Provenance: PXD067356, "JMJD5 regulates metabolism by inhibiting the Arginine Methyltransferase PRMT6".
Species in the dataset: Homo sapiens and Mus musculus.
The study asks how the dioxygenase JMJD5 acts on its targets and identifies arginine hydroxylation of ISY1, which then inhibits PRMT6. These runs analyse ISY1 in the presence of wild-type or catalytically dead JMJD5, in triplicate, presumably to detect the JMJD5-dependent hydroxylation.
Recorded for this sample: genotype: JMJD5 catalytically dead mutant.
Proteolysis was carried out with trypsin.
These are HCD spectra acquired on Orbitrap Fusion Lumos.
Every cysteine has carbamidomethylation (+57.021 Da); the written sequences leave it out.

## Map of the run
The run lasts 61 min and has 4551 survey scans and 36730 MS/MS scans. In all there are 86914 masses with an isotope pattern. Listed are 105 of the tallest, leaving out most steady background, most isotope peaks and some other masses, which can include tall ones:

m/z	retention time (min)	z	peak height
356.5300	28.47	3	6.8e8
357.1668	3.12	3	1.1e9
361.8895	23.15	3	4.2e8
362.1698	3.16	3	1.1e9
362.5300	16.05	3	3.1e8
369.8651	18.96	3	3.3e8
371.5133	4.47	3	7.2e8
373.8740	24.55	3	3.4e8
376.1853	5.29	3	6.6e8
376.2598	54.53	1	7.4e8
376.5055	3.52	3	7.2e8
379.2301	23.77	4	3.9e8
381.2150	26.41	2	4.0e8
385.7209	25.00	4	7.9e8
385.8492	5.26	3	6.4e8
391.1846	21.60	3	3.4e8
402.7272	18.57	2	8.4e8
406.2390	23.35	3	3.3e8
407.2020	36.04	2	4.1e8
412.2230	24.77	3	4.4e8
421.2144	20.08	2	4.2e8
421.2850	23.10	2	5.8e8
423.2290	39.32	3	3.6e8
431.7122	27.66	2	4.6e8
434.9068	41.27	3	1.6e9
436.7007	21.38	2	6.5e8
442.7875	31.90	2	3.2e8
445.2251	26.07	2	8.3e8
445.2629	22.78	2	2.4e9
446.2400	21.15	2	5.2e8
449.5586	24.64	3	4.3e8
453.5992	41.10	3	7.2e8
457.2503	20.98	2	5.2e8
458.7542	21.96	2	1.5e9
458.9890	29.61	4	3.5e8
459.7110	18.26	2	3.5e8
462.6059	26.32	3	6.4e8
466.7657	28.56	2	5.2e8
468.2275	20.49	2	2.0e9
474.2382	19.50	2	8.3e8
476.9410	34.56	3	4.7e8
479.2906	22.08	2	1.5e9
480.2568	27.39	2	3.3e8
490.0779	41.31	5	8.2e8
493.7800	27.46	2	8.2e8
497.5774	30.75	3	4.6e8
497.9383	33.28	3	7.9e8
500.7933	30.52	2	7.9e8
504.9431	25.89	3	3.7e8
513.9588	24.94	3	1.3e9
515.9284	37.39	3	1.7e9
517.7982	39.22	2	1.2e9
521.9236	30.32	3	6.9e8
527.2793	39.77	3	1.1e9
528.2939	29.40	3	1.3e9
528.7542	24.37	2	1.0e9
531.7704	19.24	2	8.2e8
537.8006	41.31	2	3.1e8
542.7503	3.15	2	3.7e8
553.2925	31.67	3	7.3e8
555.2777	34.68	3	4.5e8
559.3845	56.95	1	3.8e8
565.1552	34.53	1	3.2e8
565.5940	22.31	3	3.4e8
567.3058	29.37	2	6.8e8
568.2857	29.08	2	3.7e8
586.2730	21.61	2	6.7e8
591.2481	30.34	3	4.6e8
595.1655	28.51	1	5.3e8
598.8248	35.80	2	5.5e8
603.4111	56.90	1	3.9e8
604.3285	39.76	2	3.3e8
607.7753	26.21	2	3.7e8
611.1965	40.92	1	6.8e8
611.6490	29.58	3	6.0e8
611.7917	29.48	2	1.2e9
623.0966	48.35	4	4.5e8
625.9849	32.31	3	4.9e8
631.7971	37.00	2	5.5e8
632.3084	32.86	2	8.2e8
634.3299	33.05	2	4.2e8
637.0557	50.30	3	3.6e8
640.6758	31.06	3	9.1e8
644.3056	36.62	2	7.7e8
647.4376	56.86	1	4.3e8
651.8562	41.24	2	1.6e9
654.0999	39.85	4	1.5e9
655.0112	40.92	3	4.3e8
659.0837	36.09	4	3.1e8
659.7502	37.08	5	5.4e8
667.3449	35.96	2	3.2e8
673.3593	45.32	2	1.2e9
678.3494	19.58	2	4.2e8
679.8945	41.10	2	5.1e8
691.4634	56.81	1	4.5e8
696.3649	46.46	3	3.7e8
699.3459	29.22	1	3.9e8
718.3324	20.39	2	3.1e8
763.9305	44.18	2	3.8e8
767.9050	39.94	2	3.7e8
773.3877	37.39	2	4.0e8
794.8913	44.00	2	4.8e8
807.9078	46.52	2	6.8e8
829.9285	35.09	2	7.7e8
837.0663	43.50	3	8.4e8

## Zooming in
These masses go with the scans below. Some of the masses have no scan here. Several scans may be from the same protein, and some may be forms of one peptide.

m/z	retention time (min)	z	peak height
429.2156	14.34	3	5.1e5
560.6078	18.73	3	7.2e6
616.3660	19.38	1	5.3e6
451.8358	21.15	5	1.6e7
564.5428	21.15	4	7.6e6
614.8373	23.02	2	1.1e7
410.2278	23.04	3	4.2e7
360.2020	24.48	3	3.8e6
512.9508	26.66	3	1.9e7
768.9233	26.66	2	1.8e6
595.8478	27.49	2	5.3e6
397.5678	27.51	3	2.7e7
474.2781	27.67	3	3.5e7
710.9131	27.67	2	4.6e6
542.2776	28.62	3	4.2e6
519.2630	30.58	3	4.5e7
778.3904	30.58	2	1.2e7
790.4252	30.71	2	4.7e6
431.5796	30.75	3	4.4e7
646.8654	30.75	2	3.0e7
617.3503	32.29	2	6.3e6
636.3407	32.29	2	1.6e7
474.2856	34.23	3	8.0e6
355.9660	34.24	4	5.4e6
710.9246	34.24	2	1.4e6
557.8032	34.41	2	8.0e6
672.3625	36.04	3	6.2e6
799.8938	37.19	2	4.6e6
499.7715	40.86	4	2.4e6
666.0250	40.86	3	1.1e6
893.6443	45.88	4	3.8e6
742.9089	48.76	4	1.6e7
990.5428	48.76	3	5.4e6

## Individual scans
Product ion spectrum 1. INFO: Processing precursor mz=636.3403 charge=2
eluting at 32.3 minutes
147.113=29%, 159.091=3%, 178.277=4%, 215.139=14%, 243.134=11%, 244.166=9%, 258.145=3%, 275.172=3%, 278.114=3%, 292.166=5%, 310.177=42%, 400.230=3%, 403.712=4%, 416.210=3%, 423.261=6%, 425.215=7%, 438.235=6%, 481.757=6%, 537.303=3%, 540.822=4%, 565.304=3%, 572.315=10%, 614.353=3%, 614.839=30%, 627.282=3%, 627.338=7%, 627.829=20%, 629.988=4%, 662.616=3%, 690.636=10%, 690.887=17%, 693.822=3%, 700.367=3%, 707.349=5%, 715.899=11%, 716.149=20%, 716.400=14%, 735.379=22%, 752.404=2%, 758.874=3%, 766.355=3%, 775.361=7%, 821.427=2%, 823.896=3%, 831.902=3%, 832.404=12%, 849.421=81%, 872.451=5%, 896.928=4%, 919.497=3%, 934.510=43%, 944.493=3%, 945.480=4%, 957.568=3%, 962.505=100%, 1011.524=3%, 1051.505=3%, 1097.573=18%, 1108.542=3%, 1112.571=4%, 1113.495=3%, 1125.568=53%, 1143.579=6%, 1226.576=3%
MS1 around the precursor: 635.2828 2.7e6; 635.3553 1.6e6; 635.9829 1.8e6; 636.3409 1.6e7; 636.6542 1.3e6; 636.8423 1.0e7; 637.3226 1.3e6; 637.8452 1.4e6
Leading candidate: [Carbamyl]-VTRTAYNLYK
Match confidence: fairly high, 85%
Also possible: anything else, very low, 15%
Peaks accounted for: y1 (147.113); y2 (310.177); y3 (423.261); y4 (537.303); y5 (700.367); y7 (872.451); y9++ (565.304); b3 (400.230); b5 (572.315); b6 (735.379); b7 (849.421); b7++ (425.215); b8 (962.505); b8++ (481.757); b9 (1125.568); y2-H2O (292.166); y8-NH3 (1011.524); y9-NH3 (1112.571); b7-H2O++ (416.210); b8-H2O (944.493); b8-NH3 (945.480); b9-NH3 (1108.542); a7 (821.427); a8 (934.510); a9 (1097.573); prec-H2O++ (627.338); prec-NH3++ (627.829); int. YN (278.114)

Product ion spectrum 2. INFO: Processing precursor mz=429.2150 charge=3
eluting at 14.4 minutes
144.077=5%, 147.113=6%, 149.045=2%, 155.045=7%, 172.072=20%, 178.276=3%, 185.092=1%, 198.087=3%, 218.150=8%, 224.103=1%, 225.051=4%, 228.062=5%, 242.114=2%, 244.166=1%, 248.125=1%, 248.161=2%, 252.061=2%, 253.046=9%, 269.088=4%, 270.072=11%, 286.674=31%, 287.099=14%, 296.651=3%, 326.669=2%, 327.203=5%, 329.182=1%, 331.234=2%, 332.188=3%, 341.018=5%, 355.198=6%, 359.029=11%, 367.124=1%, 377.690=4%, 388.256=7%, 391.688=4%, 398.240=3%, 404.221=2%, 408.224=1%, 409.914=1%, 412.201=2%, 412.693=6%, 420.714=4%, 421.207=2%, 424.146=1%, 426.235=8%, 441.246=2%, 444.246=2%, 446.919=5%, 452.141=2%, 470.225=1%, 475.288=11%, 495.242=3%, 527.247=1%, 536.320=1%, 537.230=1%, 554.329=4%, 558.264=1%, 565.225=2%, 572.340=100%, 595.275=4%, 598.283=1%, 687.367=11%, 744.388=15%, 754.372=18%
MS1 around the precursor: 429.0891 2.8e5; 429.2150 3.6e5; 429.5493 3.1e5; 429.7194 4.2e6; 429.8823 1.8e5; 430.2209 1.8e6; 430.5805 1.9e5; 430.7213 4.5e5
Leading candidate: SHRNPVSMETK
Match confidence: fairly high, 90%
Also possible: none found
Peaks accounted for: y1 (147.113); y2 (248.161); y5 (595.275); b4 (495.242); b4++ (248.125); b5++ (296.651)
Looks chimeric with: NGDPSGLAK, charge 2, m/z 429.72; its peaks: b2 (172.072); y2 (218.150); b3 (287.099); y3 (331.234); y4 (388.256); y5 (475.288); y6 (572.340); y7 (687.367); y8 (744.388)

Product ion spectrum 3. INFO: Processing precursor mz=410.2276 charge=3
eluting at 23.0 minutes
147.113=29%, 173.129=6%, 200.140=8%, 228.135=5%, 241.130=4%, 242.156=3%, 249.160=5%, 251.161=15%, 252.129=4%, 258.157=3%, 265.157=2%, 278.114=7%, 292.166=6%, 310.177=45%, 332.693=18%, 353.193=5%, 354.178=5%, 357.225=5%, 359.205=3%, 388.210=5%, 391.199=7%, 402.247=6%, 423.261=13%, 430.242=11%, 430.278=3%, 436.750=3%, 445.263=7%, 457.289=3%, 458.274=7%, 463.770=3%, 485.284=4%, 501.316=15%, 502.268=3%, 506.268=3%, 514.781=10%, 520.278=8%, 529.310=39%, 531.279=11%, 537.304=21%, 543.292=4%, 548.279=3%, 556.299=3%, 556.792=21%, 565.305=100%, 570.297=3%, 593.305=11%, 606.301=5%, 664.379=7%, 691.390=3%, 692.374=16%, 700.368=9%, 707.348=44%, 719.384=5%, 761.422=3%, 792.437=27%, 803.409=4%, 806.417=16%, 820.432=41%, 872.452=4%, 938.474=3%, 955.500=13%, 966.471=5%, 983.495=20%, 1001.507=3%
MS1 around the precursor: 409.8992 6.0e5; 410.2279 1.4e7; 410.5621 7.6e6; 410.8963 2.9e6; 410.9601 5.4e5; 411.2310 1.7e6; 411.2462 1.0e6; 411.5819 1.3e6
Against scan 1, the neutral mass is about 43.01 Da lighter. Shared peaks include scan 1's y1, y2, y3, y4, y5, y7 and y9++. Moved by the same mass: that scan's b3 to 357.225, b5 to 529.310, b6 to 692.374, b7 to 806.417.
Leading candidate: VTRTAYNLYK
Match confidence: high, 99%
Also possible: none found
Peaks accounted for: y1 (147.113); y2 (310.177); y3 (423.261); y4 (537.304); y5 (700.368); y7 (872.452); y8++ (514.781); y9++ (565.305); b3 (357.225); b4 (458.274); b5 (529.310); b5++ (265.157); b6 (692.374); b7 (806.417); y2-H2O (292.166); y4-NH3 (520.278); y8-NH3++ (506.268); y9-H2O++ (556.299); y9-NH3++ (556.792); a2 (173.129); a4 (430.278); a5 (501.316); a6 (664.379); int. NL-CO (200.140); int. NL (228.135); int. TR (258.157); int. YN (278.114); int. TRT (359.205); int. YNL (391.199); int. TRTA (430.242)

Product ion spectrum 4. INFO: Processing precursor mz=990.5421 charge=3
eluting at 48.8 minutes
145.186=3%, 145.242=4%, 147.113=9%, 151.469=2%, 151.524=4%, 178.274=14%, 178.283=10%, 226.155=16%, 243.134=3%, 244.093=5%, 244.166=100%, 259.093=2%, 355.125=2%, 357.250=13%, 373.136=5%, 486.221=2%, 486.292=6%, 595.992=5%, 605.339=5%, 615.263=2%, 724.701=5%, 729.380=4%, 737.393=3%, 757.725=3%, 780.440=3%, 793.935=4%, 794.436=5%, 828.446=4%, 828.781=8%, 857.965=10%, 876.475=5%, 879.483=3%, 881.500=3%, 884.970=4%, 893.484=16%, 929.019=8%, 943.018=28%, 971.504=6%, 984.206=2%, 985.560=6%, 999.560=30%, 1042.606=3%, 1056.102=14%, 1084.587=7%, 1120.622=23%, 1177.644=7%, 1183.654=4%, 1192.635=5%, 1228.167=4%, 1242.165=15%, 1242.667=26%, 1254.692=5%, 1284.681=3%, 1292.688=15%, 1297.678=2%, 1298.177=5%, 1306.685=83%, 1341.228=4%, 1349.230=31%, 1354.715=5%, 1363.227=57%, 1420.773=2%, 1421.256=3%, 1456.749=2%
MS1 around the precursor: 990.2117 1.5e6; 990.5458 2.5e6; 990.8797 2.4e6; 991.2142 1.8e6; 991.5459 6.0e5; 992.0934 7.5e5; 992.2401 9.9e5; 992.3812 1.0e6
Leading candidate: VLEQRRQGLETYLQAVILENEELPK as its M+1 isotope
Match confidence: high, 99%
Also possible: none found
Peaks accounted for: y1 (147.113); y2 (244.166); y3 (357.250); y4 (486.292); y6 (729.380); y8 (971.504); y9 (1084.587); y10 (1183.654); y11 (1254.692); y22+++ (876.475); b10++ (605.339); b12++ (737.393); b13++ (793.935); b14++ (857.965); b15++ (893.484); b16++ (943.018); b17++ (999.560); b18++ (1056.102); b19++ (1120.622); b20++ (1177.644); b21++ (1242.165); b22++ (1306.685); b23++ (1363.227); y2-H2O (226.155); b10-NH3 (1192.635); b12-NH3 (1456.749); b15-NH3++ (884.970); b22-H2O++ (1297.678); b22-NH3++ (1298.177); b23-NH3++ (1354.715); prec-H2O+++ (984.206); int. LE (243.134); int. EN (244.093); int. EE (259.093); int. ENE-H2O (355.125); int. ENE (373.136); int. LENE (486.221); b13++ isotope (794.436); b21++ isotope (1242.667)

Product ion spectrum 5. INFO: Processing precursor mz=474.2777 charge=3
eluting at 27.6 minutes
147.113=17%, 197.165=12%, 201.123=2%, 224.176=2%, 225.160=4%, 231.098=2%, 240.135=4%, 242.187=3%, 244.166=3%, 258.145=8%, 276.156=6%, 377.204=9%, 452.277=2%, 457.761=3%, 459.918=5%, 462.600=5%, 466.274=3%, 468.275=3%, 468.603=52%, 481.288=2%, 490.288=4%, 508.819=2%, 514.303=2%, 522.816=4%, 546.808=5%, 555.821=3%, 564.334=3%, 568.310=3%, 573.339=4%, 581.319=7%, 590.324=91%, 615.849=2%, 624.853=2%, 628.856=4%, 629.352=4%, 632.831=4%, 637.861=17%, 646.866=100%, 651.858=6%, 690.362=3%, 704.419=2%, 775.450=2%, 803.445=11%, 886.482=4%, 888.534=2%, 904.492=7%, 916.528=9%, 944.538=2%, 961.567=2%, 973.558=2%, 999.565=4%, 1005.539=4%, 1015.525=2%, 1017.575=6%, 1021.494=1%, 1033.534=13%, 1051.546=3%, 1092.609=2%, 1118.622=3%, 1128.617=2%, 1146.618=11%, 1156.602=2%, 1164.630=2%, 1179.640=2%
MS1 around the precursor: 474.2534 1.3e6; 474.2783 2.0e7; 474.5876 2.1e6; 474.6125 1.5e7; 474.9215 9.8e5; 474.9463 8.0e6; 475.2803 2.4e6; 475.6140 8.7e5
Leading candidate: KLSMTRTLLTEK
Match confidence: high, 99%
Also possible: none found
Peaks accounted for: y1 (147.113); y2 (276.156); y3 (377.204); y4 (490.288); y6 (704.419); y8 (961.567); y8++ (481.288); y9 (1092.609); y9++ (546.808); y10 (1179.640); y10++ (590.324); y11++ (646.866); b2 (242.187); b8++ (466.274); b9++ (522.816); b10++ (573.339); b11++ (637.861); y2-H2O (258.145); y8-NH3 (944.538); y10-H2O++ (581.319); b2-H2O (224.176); b2-NH3 (225.160); b8-NH3++ (457.761); b9-NH3++ (514.303); b10-H2O++ (564.334); b11-H2O++ (628.856); b11-NH3++ (629.352); prec-H2O+++ (468.275); prec-NH3+++ (468.603); int. LS (201.123); int. TE (231.098)

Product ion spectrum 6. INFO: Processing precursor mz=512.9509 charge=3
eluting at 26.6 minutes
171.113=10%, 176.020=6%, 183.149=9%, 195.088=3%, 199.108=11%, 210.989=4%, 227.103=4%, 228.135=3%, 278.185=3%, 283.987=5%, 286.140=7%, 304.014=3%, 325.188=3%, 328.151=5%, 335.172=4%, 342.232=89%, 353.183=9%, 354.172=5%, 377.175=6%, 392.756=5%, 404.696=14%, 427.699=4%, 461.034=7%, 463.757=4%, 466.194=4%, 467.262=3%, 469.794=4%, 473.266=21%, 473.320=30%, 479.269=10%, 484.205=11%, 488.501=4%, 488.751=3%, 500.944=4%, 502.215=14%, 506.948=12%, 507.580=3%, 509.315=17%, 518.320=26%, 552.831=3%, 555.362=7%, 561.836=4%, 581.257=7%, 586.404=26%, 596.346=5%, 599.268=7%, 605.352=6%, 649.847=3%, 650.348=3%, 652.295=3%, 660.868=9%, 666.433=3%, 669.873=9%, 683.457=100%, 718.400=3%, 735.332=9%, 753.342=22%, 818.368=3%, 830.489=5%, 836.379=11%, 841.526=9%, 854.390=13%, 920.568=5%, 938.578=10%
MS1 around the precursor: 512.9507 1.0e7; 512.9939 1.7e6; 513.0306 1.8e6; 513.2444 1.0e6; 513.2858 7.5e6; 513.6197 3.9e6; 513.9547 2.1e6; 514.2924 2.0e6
Leading candidate: TPESSPPGTPIGRIK
Match confidence: high, 99%
Also possible: none found
Peaks accounted for: y4 (473.320); y5 (586.404); y6 (683.457); y6++ (342.232); y7++ (392.756); y8 (841.526); y9 (938.578); y9++ (469.794); y10++ (518.320); y11++ (561.836); y12++ (605.352); y13++ (669.873); y14++ (718.400); y14+++ (479.269); b2 (199.108); b3 (328.151); b5 (502.215); b6 (599.268); b8 (753.342); b9 (854.390); y6-NH3 (666.433); y9-H2O (920.568); y10-H2O++ (509.315); y11-H2O++ (552.831); y12-H2O++ (596.346); y13-H2O++ (660.868); b5-H2O (484.205); b6-H2O (581.257); b8-H2O (735.332); b9-H2O (836.379); a2 (171.113); prec-H2O+++ (506.948); int. PE (227.103); int. PPGT (353.183)

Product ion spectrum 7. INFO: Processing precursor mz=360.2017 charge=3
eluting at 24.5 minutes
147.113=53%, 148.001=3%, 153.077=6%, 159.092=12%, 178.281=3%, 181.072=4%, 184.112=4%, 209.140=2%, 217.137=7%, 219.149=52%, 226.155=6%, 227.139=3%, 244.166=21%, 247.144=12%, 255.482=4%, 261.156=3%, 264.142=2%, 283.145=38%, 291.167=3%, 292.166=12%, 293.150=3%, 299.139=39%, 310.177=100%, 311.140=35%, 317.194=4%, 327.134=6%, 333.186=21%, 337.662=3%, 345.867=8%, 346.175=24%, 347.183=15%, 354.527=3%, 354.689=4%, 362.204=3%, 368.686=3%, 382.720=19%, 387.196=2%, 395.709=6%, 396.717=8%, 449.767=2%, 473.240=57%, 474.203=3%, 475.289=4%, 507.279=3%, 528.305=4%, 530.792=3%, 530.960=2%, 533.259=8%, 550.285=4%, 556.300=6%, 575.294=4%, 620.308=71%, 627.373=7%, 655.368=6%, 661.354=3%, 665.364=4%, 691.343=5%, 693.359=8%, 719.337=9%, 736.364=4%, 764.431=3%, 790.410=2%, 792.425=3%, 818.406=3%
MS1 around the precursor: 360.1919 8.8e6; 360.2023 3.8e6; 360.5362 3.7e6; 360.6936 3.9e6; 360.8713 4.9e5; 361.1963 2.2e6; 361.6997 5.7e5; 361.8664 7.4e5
Leading candidate: [Carbamyl]-HVRNWVPK
Match confidence: medium, 80%
Also possible: anything else, very low, 20%
Peaks accounted for: y1 (147.113); y2 (244.166); y7++ (449.767); b1 (181.072); b4 (550.285); b5 (736.364); b5++ (368.686); y2-H2O (226.155); y2-NH3 (227.139); b4-NH3 (533.259); b5-NH3 (719.337); b6-NH3 (818.406); a1 (153.077); prec-NH3+++ (354.527); imm. W (159.092)

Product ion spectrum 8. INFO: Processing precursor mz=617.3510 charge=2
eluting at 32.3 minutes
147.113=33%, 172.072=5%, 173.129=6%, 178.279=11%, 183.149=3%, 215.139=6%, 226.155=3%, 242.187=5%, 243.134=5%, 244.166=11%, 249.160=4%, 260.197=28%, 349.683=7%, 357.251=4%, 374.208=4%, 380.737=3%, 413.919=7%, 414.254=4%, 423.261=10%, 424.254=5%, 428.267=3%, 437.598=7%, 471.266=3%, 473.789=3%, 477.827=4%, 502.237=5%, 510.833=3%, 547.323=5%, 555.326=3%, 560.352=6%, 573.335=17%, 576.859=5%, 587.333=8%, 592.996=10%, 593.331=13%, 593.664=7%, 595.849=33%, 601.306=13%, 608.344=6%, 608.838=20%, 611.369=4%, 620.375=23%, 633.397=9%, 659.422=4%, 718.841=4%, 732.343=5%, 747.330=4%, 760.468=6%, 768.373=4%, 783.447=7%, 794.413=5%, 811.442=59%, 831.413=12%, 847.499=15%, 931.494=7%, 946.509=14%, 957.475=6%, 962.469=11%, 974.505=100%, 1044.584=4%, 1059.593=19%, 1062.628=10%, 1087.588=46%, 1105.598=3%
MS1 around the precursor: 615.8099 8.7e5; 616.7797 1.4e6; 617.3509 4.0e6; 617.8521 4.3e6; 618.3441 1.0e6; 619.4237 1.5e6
Leading candidate: [Carbamyl]-QSSRVPLYIK
Match confidence: fairly high, 90%
Also possible: none found
Peaks accounted for: y1 (147.113); y2 (260.197); y3 (423.261); y5 (633.397); y9 (1062.628); b1 (172.072); b4 (502.237); b5 (601.306); b6++ (349.683); b7 (811.442); b8 (974.505); b9 (1087.588); y2-H2O (242.187); b7-NH3 (794.413); b8-NH3 (957.475); a7 (783.447); a8 (946.509); a9 (1059.593); prec-H2O++ (608.344); prec-NH3++ (608.838); int. PLY (374.208)

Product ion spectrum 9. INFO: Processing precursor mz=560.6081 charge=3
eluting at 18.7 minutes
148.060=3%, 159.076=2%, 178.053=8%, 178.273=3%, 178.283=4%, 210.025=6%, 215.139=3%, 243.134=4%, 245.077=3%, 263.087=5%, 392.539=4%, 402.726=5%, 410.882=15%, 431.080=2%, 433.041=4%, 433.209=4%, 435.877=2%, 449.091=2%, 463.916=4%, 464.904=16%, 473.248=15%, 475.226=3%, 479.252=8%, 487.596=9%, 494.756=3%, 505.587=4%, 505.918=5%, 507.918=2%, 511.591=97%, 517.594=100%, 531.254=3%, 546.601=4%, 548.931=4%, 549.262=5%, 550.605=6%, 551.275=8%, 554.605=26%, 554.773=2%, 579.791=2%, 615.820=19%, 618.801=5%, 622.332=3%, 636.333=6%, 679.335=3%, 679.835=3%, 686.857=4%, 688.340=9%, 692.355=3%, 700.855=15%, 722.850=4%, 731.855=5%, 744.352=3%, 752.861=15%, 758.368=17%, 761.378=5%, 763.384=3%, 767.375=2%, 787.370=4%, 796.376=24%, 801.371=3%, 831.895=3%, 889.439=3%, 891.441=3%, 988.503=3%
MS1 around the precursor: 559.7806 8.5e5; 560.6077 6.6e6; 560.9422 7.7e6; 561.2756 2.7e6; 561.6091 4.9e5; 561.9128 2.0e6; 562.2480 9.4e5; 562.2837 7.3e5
Leading candidate: ASERQYQRRLEDE
Match confidence: high, 99%
Also possible: none found
Peaks accounted for: y1 (148.060); y2 (263.087); y8++ (554.773); y9++ (618.801); y10+++ (464.904); y11++ (761.378); y11+++ (507.918); b2 (159.076); y2-H2O (245.077); y10-NH3++ (688.340); y11-NH3++ (752.861); y12-NH3++ (796.376); b9-NH3++ (579.791); b10-NH3++ (636.333); b11-NH3++ (700.855); b12-NH3++ (758.368); prec-H2O+++ (554.605)

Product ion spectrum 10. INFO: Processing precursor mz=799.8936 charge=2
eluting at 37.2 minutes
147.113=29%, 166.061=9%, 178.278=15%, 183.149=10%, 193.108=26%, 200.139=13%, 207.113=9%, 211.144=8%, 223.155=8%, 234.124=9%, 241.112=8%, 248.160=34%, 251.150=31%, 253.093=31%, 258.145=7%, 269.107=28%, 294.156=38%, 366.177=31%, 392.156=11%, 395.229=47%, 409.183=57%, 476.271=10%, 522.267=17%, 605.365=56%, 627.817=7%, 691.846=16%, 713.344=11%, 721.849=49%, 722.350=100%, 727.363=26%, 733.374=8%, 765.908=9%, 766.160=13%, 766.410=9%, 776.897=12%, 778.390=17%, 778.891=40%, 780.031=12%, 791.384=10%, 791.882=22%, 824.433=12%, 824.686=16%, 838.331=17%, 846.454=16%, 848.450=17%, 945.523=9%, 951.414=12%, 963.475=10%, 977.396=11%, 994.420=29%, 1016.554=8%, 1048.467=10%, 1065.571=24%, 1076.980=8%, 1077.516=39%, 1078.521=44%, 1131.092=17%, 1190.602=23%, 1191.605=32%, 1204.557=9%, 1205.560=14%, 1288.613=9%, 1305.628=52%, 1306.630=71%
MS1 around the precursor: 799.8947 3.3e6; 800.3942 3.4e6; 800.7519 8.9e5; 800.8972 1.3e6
Leading candidate: [Carbamyl]-IHDINDNEPIFTK
Match confidence: fairly high, 85%
Also possible: anything else, very low, 15%
Peaks accounted for: y1 (147.113); y2 (248.160); y3 (395.229); y5 (605.365); y7 (848.450); y8 (963.475); y9 (1077.516); y10 (1190.602); y11 (1305.628); y12++ (721.849); b2 (294.156); b3 (409.183); b4 (522.267); b8 (994.420); b10 (1204.557); y11-NH3 (1288.613); b8-NH3 (977.396); prec-NH3++ (791.384); int. HDI (366.177); y9 isotope (1078.521); y10 isotope (1191.605); y11 isotope (1306.630)

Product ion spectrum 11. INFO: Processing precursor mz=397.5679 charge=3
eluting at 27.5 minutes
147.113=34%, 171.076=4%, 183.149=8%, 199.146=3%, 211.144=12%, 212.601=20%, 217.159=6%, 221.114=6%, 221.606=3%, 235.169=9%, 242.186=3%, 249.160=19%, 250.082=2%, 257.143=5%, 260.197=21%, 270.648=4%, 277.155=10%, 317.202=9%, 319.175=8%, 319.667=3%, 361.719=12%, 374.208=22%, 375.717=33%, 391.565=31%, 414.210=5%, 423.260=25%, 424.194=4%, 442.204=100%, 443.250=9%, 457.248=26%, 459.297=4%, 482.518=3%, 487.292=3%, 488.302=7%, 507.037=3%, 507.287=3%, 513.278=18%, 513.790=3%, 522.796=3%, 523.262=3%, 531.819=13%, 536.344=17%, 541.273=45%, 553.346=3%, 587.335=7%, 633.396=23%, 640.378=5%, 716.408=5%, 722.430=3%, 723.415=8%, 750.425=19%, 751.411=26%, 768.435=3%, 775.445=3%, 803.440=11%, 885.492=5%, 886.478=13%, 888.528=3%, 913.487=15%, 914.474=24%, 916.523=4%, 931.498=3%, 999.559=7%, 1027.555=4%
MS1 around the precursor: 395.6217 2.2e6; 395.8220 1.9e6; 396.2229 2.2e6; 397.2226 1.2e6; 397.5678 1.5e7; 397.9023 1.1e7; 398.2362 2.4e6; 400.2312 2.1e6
Relative to scan 8, the neutral mass is about 43.01 Da lighter. Shared peaks include scan 8's y1, y2, y3 and y5. Shifted by that mass: that scan's b7 to 768.435, b8 to 931.498.
Leading candidate: QSSRVPLYIK
Match confidence: high, 99%
Also possible: none found
Peaks accounted for: y1 (147.113); y2 (260.197); y3 (423.260); y4 (536.344); y5 (633.396); y5++ (317.202); y8++ (488.302); y9++ (531.819); b7 (768.435); b8 (931.498); b9++ (522.796); y2-H2O (242.186); b4-NH3 (442.204); b4-H2O++ (221.114); b4-NH3++ (221.606); b5-NH3 (541.273); b5-H2O++ (270.648); b6-H2O++ (319.175); b6-NH3++ (319.667); b7-H2O (750.425); b7-NH3 (751.411); b7-H2O++ (375.717); b8-H2O (913.487); b8-NH3 (914.474); b8-H2O++ (457.248); b9-NH3 (1027.555); b9-H2O++ (513.790); prec-H2O+++ (391.565); int. PL-CO (183.149); int. PL (211.144); int. LY-CO (249.160); int. LY (277.155); int. PLY (374.208); int. PLYI (487.292)

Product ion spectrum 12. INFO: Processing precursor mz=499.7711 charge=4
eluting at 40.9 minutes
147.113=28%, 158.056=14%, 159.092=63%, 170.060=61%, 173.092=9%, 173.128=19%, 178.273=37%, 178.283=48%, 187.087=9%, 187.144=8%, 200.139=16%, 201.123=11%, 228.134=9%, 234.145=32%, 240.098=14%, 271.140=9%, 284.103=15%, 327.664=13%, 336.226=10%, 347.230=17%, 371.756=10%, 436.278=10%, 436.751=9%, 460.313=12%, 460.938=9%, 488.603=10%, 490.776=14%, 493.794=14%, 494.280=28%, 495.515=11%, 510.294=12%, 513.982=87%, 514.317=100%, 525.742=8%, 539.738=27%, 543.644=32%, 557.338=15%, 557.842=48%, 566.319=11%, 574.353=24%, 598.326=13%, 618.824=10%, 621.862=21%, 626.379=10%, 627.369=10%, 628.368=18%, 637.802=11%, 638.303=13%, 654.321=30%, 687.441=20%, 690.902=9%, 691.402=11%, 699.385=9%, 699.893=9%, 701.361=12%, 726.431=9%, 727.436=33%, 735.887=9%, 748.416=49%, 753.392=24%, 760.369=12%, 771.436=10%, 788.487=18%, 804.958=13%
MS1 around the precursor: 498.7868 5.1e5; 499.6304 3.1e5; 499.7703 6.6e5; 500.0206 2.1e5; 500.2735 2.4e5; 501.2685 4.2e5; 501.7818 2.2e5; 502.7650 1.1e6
Leading candidate: WNSLDEGRHLTLNLLSK
Match confidence: high, 99%
Also possible: none found
Peaks accounted for: y1 (147.113); y2 (234.145); y3 (347.230); y4 (460.313); y5 (574.353); y6 (687.441); y7 (788.487); y11++ (626.379); y12++ (690.902); y12+++ (460.938); y13++ (748.416); y14++ (804.958); b2-NH3 (284.103); b9-NH3++ (539.738); b13-NH3++ (760.369); prec-NH3++++ (495.515); imm. W (159.092); y12++ isotope (691.402)

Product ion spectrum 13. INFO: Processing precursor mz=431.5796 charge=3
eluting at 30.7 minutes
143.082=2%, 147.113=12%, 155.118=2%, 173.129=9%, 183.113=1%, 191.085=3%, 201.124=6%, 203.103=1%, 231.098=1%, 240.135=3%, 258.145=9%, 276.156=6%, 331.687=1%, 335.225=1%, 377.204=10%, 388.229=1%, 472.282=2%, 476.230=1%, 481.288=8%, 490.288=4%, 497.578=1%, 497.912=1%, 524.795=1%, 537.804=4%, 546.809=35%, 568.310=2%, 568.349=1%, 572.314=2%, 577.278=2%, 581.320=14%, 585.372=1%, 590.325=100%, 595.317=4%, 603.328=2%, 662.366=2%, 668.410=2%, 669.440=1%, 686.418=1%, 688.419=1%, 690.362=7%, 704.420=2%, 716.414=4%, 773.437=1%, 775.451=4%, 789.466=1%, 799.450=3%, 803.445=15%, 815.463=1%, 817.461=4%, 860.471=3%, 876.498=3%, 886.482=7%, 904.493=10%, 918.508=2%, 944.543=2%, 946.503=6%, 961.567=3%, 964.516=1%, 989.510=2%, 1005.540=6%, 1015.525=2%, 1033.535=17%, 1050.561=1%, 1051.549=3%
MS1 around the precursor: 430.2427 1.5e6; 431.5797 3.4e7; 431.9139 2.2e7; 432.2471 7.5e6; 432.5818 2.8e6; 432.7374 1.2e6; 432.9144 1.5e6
Against scan 5, the neutral mass is about 128.09 Da lighter. Shared peaks include scan 5's y2, y3, y4, y6, y8, y8++, y9++ and y10++.
Leading candidate: LSMTRTLLTEK
Match confidence: high, 99%
Also possible: none found
Peaks accounted for: y1 (147.113); y2 (276.156); y3 (377.204); y4 (490.288); y6 (704.420); y8 (961.567); y8++ (481.288); y9++ (546.809); y10++ (590.325); b2 (201.124); b6 (690.362); b7 (803.445); y2-H2O (258.145); y4-H2O (472.282); y8-NH3 (944.543); y9-H2O++ (537.804); y10-H2O++ (581.320); b2-H2O (183.113); a2 (173.129); a6 (662.366); a7 (775.451); int. TE-CO (203.103); int. TE (231.098); int. SMTR (476.230)

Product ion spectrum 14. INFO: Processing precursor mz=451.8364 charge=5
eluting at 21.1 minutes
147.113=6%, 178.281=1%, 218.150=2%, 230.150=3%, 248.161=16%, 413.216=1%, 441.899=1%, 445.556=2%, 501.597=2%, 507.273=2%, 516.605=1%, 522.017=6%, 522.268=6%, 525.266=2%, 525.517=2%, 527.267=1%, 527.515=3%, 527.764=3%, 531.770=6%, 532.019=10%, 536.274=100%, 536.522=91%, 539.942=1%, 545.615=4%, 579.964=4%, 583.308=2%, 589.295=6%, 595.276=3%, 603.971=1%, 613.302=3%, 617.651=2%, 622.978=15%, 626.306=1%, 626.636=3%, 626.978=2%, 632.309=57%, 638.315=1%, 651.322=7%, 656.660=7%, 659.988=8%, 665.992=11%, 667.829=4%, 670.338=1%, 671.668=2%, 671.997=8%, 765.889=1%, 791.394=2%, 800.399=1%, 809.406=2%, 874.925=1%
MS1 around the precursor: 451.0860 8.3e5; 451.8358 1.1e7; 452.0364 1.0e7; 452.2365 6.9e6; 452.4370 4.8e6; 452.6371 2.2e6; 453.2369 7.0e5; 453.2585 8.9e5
Relative to scan 2, this peptide measures about 969.52 Da heavier. Recurring here: that scan's y1, y2 and y5.
Leading candidate: IGGTRMPTRSHRNPVSMETK
Match confidence: fairly high, 90%
Also possible: none found
Peaks accounted for: y1 (147.113); y2 (248.161); y5 (595.276); y7 (791.394); b16+++ (583.308); y2-H2O (230.150); y9-H2O++ (522.268); b11-NH3++ (589.295)

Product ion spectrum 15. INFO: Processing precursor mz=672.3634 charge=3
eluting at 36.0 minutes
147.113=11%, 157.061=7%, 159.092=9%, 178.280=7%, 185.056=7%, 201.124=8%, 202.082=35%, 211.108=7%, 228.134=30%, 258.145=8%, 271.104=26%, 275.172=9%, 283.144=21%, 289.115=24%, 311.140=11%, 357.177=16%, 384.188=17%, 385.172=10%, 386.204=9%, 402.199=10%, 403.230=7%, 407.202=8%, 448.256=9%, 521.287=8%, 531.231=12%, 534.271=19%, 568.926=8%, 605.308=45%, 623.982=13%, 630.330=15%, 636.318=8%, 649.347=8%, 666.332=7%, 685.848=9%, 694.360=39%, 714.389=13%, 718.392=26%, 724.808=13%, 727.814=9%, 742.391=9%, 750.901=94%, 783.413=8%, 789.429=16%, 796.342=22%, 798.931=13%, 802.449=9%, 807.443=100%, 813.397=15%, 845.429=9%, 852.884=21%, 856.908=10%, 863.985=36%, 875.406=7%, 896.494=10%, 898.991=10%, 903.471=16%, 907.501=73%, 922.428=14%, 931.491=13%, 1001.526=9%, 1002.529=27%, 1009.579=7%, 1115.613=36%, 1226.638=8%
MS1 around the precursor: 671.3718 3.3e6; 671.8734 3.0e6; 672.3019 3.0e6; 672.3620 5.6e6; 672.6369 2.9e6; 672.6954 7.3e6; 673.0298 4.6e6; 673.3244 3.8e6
Leading candidate: SNSLLLQREANALAMQQK
Match confidence: high, 99%
Also possible: none found
Peaks accounted for: y1 (147.113); y2 (275.172); y3 (403.230); y4 (534.271); y5 (605.308); y6 (718.392); y7 (789.429); y8 (903.471); y11++ (630.330); y12++ (694.360); y13++ (750.901); y14++ (807.443); y15++ (863.985); y16++ (907.501); b2 (202.082); b3 (289.115); b4 (402.199); b9++ (521.287); b11 (1226.638); b12++ (649.347); y2-NH3 (258.145); y3-NH3 (386.204); y12-NH3++ (685.848); y13-NH3++ (742.391); y14-NH3++ (798.931); y16-NH3++ (898.991); b2-NH3 (185.056); b3-H2O (271.104); b4-H2O (384.188); b4-NH3 (385.172); b8-NH3++ (448.256); int. SL (201.124)

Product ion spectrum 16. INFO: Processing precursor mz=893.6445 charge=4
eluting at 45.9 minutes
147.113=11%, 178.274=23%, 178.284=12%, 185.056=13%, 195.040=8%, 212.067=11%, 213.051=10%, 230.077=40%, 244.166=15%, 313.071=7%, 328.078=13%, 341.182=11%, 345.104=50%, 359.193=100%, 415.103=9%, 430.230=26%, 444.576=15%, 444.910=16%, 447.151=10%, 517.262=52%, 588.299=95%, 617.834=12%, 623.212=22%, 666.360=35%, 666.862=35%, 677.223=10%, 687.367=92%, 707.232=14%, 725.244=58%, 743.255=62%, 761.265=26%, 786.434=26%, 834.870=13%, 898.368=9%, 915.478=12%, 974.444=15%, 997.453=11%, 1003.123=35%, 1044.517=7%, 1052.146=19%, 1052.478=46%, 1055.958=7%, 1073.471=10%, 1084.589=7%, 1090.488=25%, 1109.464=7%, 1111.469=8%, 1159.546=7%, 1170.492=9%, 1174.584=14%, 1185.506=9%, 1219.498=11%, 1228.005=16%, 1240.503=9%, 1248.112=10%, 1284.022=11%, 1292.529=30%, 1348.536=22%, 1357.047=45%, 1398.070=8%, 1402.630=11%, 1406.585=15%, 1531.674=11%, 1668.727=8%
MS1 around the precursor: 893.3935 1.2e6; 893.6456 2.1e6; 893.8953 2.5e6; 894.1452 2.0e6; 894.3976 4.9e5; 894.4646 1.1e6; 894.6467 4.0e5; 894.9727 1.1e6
Leading candidate: DNDFSYRPNM[Oxidation]ICNFLHENEDEEVVASAPDK
Match confidence: fairly high, 90%
Also possible: none found
Peaks accounted for: y1 (147.113); y3 (359.193); y4 (430.230); y5 (517.262); y6 (588.299); y7 (687.367); y8 (786.434); y9 (915.478); y10 (1044.517); y11 (1159.546); y13 (1402.630); y14 (1531.674); y15 (1668.727); y15++ (834.870); b2 (230.077); b3 (345.104); b7 (898.368); b9 (1109.464); y3-H2O (341.182); b2-H2O (212.067); b2-NH3 (213.051); b3-NH3 (328.078); b6-NH3 (725.244)

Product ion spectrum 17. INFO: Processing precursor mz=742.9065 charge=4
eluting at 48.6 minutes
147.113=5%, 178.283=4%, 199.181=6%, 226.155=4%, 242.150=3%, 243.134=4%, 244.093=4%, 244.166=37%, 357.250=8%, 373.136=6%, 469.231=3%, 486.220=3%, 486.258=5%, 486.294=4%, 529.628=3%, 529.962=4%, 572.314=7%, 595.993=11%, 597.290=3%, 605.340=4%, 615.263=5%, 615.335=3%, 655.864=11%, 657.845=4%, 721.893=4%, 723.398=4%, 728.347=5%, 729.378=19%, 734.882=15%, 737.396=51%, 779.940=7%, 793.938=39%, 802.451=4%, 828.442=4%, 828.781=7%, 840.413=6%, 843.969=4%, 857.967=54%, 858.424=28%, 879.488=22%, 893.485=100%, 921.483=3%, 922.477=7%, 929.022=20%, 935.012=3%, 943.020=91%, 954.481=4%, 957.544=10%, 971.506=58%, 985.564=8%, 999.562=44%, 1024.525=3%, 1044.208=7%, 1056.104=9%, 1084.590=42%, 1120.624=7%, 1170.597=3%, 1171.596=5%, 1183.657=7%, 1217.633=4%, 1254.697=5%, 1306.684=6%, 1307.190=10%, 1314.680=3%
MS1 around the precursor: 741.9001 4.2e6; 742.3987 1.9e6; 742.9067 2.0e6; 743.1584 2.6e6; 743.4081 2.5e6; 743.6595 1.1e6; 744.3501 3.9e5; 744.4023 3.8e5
Leading candidate: VLEQRRQGLETYLQAVILENEELPK
Match confidence: high, 99%
Also possible: none found
Peaks accounted for: y1 (147.113); y2 (244.166); y3 (357.250); y4 (486.294); y5 (615.335); y6 (729.378); y7 (858.424); y8 (971.506); y8++ (486.258); y9 (1084.590); y10 (1183.657); y11 (1254.697); b10++ (605.340); b11++ (655.864); b12++ (737.396); b13++ (793.938); b13+++ (529.628); b14++ (857.967); b14+++ (572.314); b15++ (893.485); b15+++ (595.993); b16++ (943.020); b17++ (999.562); b18++ (1056.104); b19++ (1120.624); b21+++ (828.442); b22++ (1306.684); y2-H2O (226.155); y7-H2O (840.413); y8-NH3 (954.481); int. LQ (242.150); int. LE (243.134); int. EN (244.093); int. ENE (373.136); int. EELP (469.231); int. LENE (486.220); b13+++ isotope (529.962); b21+++ isotope (828.781); b22++ isotope (1307.190)

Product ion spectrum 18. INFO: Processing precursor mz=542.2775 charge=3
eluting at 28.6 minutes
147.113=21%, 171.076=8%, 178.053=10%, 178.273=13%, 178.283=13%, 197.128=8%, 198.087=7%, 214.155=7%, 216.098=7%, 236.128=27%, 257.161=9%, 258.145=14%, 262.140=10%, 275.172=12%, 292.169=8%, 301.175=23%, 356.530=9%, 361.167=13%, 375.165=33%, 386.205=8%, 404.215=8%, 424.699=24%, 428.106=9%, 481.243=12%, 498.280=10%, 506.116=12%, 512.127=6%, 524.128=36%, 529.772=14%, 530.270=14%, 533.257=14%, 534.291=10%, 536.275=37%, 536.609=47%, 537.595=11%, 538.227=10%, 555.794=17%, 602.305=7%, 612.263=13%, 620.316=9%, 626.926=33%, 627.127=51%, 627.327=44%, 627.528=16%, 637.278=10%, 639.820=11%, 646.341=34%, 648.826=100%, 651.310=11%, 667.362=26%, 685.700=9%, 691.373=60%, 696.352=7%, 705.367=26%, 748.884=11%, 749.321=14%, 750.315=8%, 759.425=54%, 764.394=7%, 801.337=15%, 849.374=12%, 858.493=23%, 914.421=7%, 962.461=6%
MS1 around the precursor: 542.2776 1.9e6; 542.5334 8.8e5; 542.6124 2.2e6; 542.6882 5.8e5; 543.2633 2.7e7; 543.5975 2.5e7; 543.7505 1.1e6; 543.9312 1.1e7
Leading candidate: QSLGEDHVILEEQK
Match confidence: high, 99%
Also possible: none found
Peaks accounted for: y1 (147.113); y2 (275.172); y3 (404.215); y4 (533.257); y5 (646.341); y6 (759.425); y7 (858.493); y8++ (498.280); y9++ (555.794); y10++ (620.316); y11++ (648.826); y12++ (705.367); y13++ (748.884); b2 (216.098); b4 (386.205); y2-H2O (257.161); y2-NH3 (258.145); y11-H2O++ (639.820); b2-H2O (198.087); b6-H2O (612.263); b7-H2O (749.321); b7-H2O++ (375.165); b8-NH3 (849.374); b8-H2O++ (424.699); b9-NH3 (962.461); b9-H2O++ (481.243); b11-H2O++ (602.305); prec-H2O+++ (536.275); prec-H2O+++ isotope (536.609)

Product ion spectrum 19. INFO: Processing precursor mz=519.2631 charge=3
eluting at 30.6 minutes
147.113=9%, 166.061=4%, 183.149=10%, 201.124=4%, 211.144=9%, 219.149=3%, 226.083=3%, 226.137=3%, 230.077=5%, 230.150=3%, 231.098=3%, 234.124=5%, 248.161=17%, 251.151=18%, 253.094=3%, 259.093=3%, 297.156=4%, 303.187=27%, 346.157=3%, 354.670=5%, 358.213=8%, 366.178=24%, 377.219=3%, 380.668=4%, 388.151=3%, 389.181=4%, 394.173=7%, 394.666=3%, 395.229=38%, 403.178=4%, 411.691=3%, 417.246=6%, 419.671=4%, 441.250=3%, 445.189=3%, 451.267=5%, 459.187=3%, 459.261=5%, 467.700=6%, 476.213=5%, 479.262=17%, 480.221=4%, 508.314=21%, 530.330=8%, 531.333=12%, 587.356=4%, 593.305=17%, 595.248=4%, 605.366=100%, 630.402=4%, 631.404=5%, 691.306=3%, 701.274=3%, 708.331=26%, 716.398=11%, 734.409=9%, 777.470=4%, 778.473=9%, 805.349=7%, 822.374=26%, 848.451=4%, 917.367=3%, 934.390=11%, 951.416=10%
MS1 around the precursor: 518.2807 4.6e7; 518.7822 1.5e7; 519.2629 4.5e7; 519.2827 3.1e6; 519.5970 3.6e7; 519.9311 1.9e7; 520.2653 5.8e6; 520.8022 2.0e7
Relative to scan 10, this peptide measures about 43.01 Da lighter. Recurring here: that scan's y1, y2, y3, y5 and y7. Shifted by that mass: that scan's b2 to 251.151, b3 to 366.178, b4 to 479.262, b8 to 951.416.
Leading candidate: IHDINDNEPIFTK
Match confidence: high, 99%
Also possible: none found
Peaks accounted for: y1 (147.113); y2 (248.161); y3 (395.229); y4 (508.314); y5 (605.366); y5++ (303.187); y6 (734.409); y7 (848.451); b2 (251.151); b3 (366.178); b4 (479.262); b5 (593.305); b5++ (297.156); b6 (708.331); b6++ (354.670); b7 (822.374); b7++ (411.691); b8 (951.416); b8++ (476.213); y2-H2O (230.150); y3-H2O (377.219); y5-H2O (587.356); y6-H2O (716.398); b6-NH3 (691.306); b6-NH3++ (346.157); b7-NH3 (805.349); b7-NH3++ (403.178); b8-NH3 (934.390); b8-NH3++ (467.700); a4 (451.267); int. PI-CO (183.149); int. PI (211.144); int. ND (230.077); int. HD (253.094); int. PIF (358.213); int. PIFT (459.261); int. HDIN (480.221)

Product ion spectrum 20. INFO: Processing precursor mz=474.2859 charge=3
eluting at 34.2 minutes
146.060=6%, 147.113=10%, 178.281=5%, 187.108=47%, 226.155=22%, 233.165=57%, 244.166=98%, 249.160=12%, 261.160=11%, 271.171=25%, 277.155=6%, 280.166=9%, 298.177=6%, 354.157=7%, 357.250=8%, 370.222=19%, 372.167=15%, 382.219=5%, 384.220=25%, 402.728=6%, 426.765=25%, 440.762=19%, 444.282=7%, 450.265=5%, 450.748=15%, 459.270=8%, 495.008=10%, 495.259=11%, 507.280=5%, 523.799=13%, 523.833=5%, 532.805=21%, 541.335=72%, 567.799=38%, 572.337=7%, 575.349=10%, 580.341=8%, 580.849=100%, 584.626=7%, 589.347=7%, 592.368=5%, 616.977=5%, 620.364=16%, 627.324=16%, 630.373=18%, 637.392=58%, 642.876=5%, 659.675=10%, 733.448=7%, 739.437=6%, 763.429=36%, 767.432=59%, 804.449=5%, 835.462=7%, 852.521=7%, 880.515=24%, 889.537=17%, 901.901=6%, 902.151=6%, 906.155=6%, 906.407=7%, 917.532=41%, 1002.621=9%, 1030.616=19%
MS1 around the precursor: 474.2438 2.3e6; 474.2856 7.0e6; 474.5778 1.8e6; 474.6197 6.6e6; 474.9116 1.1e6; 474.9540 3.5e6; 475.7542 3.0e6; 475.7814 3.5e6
Leading candidate: FLNVRHLPSLPK
Match confidence: high, 99%
Also possible: none found
Peaks accounted for: y1 (147.113); y2 (244.166); y3 (357.250); y4 (444.282); y5 (541.335); y5++ (271.171); y9++ (523.833); y10++ (580.849); y11++ (637.392); b2 (261.160); b5 (630.373); b6 (767.432); b6++ (384.220); b7 (880.515); b7++ (440.762); b9++ (532.805); b10++ (589.347); y2-H2O (226.155); y10-NH3++ (572.337); b9-H2O++ (523.799); b10-H2O++ (580.341); a2 (233.165); a6 (739.437); a7 (852.521); int. LPS-H2O (280.166); int. LPS (298.177); int. NVR (370.222); int. NVRH (507.280)

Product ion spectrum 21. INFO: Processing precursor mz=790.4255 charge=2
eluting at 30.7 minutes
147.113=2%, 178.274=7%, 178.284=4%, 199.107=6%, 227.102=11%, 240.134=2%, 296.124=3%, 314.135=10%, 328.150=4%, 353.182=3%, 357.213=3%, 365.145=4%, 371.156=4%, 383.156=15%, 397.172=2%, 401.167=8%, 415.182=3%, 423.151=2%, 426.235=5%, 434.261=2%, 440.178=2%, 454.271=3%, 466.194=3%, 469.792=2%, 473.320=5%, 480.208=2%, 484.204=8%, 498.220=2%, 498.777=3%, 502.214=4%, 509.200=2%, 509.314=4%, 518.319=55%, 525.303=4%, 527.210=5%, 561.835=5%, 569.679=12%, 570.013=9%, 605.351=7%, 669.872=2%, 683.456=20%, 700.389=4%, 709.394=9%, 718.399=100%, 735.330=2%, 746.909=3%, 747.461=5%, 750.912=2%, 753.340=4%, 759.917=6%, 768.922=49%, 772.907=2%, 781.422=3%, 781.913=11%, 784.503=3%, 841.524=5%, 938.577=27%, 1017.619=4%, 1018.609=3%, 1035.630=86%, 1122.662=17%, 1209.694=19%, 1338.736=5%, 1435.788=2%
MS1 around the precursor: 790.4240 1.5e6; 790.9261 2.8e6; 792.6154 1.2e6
Against scan 6, this peptide measures about 43.01 Da heavier. Recurring here: that scan's y8, y9, y9++, y10++, y11++, y12++, y13++ and y14++. Moved by the same mass: that scan's b3 to 371.156.
Leading candidate: [Carbamyl]-TPESSPPGTPIGRIK
Match confidence: fairly high, 90%
Also possible: none found
Peaks accounted for: y1 (147.113); y4 (473.320); y6 (683.456); y7 (784.503); y8 (841.524); y9 (938.577); y9++ (469.792); y10 (1035.630); y10++ (518.319); y11 (1122.662); y11++ (561.835); y12 (1209.694); y12++ (605.351); y13 (1338.736); y13++ (669.872); y14 (1435.788); y14++ (718.399); b3 (371.156); y10-H2O (1017.619); y10-NH3 (1018.609); y10-H2O++ (509.314); y14-H2O++ (709.394); b4-H2O (440.178); b5-H2O (527.210); prec-H2O++ (781.422); prec-NH3++ (781.913); int. TP (199.107); int. PE (227.102); int. PES-H2O (296.124); int. PES (314.135); int. PPGT (353.182); int. PESS (401.167); int. PESSP (498.220)

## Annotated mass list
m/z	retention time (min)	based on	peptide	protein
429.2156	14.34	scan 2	SHRNPVSMETK	ICE2
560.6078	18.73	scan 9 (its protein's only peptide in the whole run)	ASERQYQRRLEDE	UQCC5 (rests on one peptide)
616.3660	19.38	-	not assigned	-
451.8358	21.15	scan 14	IGGTRMPTRSHRNPVSMETK	ICE2
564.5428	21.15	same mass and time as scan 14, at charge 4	IGGTRMPTRSHRNPVSMETK	ICE2
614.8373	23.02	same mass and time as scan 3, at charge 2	VTRTAYNLYK	ICE2
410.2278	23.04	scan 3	VTRTAYNLYK	ICE2
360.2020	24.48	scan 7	[Carbamyl]-HVRNWVPK (uncertain)	SNX24, if the peptide is right
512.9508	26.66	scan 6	TPESSPPGTPIGRIK	CDH6
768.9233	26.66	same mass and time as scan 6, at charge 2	TPESSPPGTPIGRIK	CDH6
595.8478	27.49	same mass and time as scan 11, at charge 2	QSSRVPLYIK	CDH6
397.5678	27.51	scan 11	QSSRVPLYIK	CDH6
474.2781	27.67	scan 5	KLSMTRTLLTEK	GTF3C6
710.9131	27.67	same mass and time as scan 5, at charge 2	KLSMTRTLLTEK	GTF3C6
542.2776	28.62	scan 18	QSLGEDHVILEEQK	RC3H2
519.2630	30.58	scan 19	IHDINDNEPIFTK	CDH6
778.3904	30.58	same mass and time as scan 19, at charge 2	IHDINDNEPIFTK	CDH6
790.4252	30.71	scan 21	[Carbamyl]-TPESSPPGTPIGRIK	CDH6
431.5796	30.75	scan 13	LSMTRTLLTEK	GTF3C6
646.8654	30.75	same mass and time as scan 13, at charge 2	LSMTRTLLTEK	GTF3C6
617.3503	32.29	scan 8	[Carbamyl]-QSSRVPLYIK	CDH6
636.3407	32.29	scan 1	[Carbamyl]-VTRTAYNLYK	ICE2
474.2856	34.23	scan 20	FLNVRHLPSLPK	SNX24
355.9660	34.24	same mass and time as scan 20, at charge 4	FLNVRHLPSLPK	SNX24
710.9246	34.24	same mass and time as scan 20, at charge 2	FLNVRHLPSLPK	SNX24
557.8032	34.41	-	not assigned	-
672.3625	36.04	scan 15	SNSLLLQREANALAMQQK	RC3H2
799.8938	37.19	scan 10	[Carbamyl]-IHDINDNEPIFTK	CDH6
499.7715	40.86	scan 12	WNSLDEGRHLTLNLLSK	RC3H2
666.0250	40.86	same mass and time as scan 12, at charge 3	WNSLDEGRHLTLNLLSK	RC3H2
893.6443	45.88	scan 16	DNDFSYRPNM[Oxidation]ICNFLHENEDEEVVASAPDK	GTF3C6
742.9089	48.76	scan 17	VLEQRRQGLETYLQAVILENEELPK	SNX24
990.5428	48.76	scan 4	VLEQRRQGLETYLQAVILENEELPK as its M+1 isotope	SNX24

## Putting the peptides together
- Scans 1, 2, 3 and 14: 3 peptides of Little elongation complex subunit 2 (ICE2, Q659A1). These scans cover residues 881-890 and 941-960 of its 982 residues.
- Scans 4, 17 and 20: 2 peptides of Sorting nexin-24 (SNX24, Q9Y343). These scans cover residues 70-94 and 99-110 of its 169 residues. Scan 7 may belong here too.
- Scans 5, 13 and 16: 3 peptides of General transcription factor 3C polypeptide 6 (GTF3C6, Q969F1). These scans cover residues 102-113 and 130-159 of its 213 residues.
- Scans 6, 8, 10, 11, 19 and 21: 3 peptides of Cadherin-6 (CDH6, P55285). These scans cover residues 149-161, 277-291 and 468-477 of its 790 residues.
- Scans 12, 15 and 18: 3 peptides of Roquin-2 (RC3H2, Q9HBD1). These scans cover residues 997-1031 and 1118-1131 of its 1191 residues.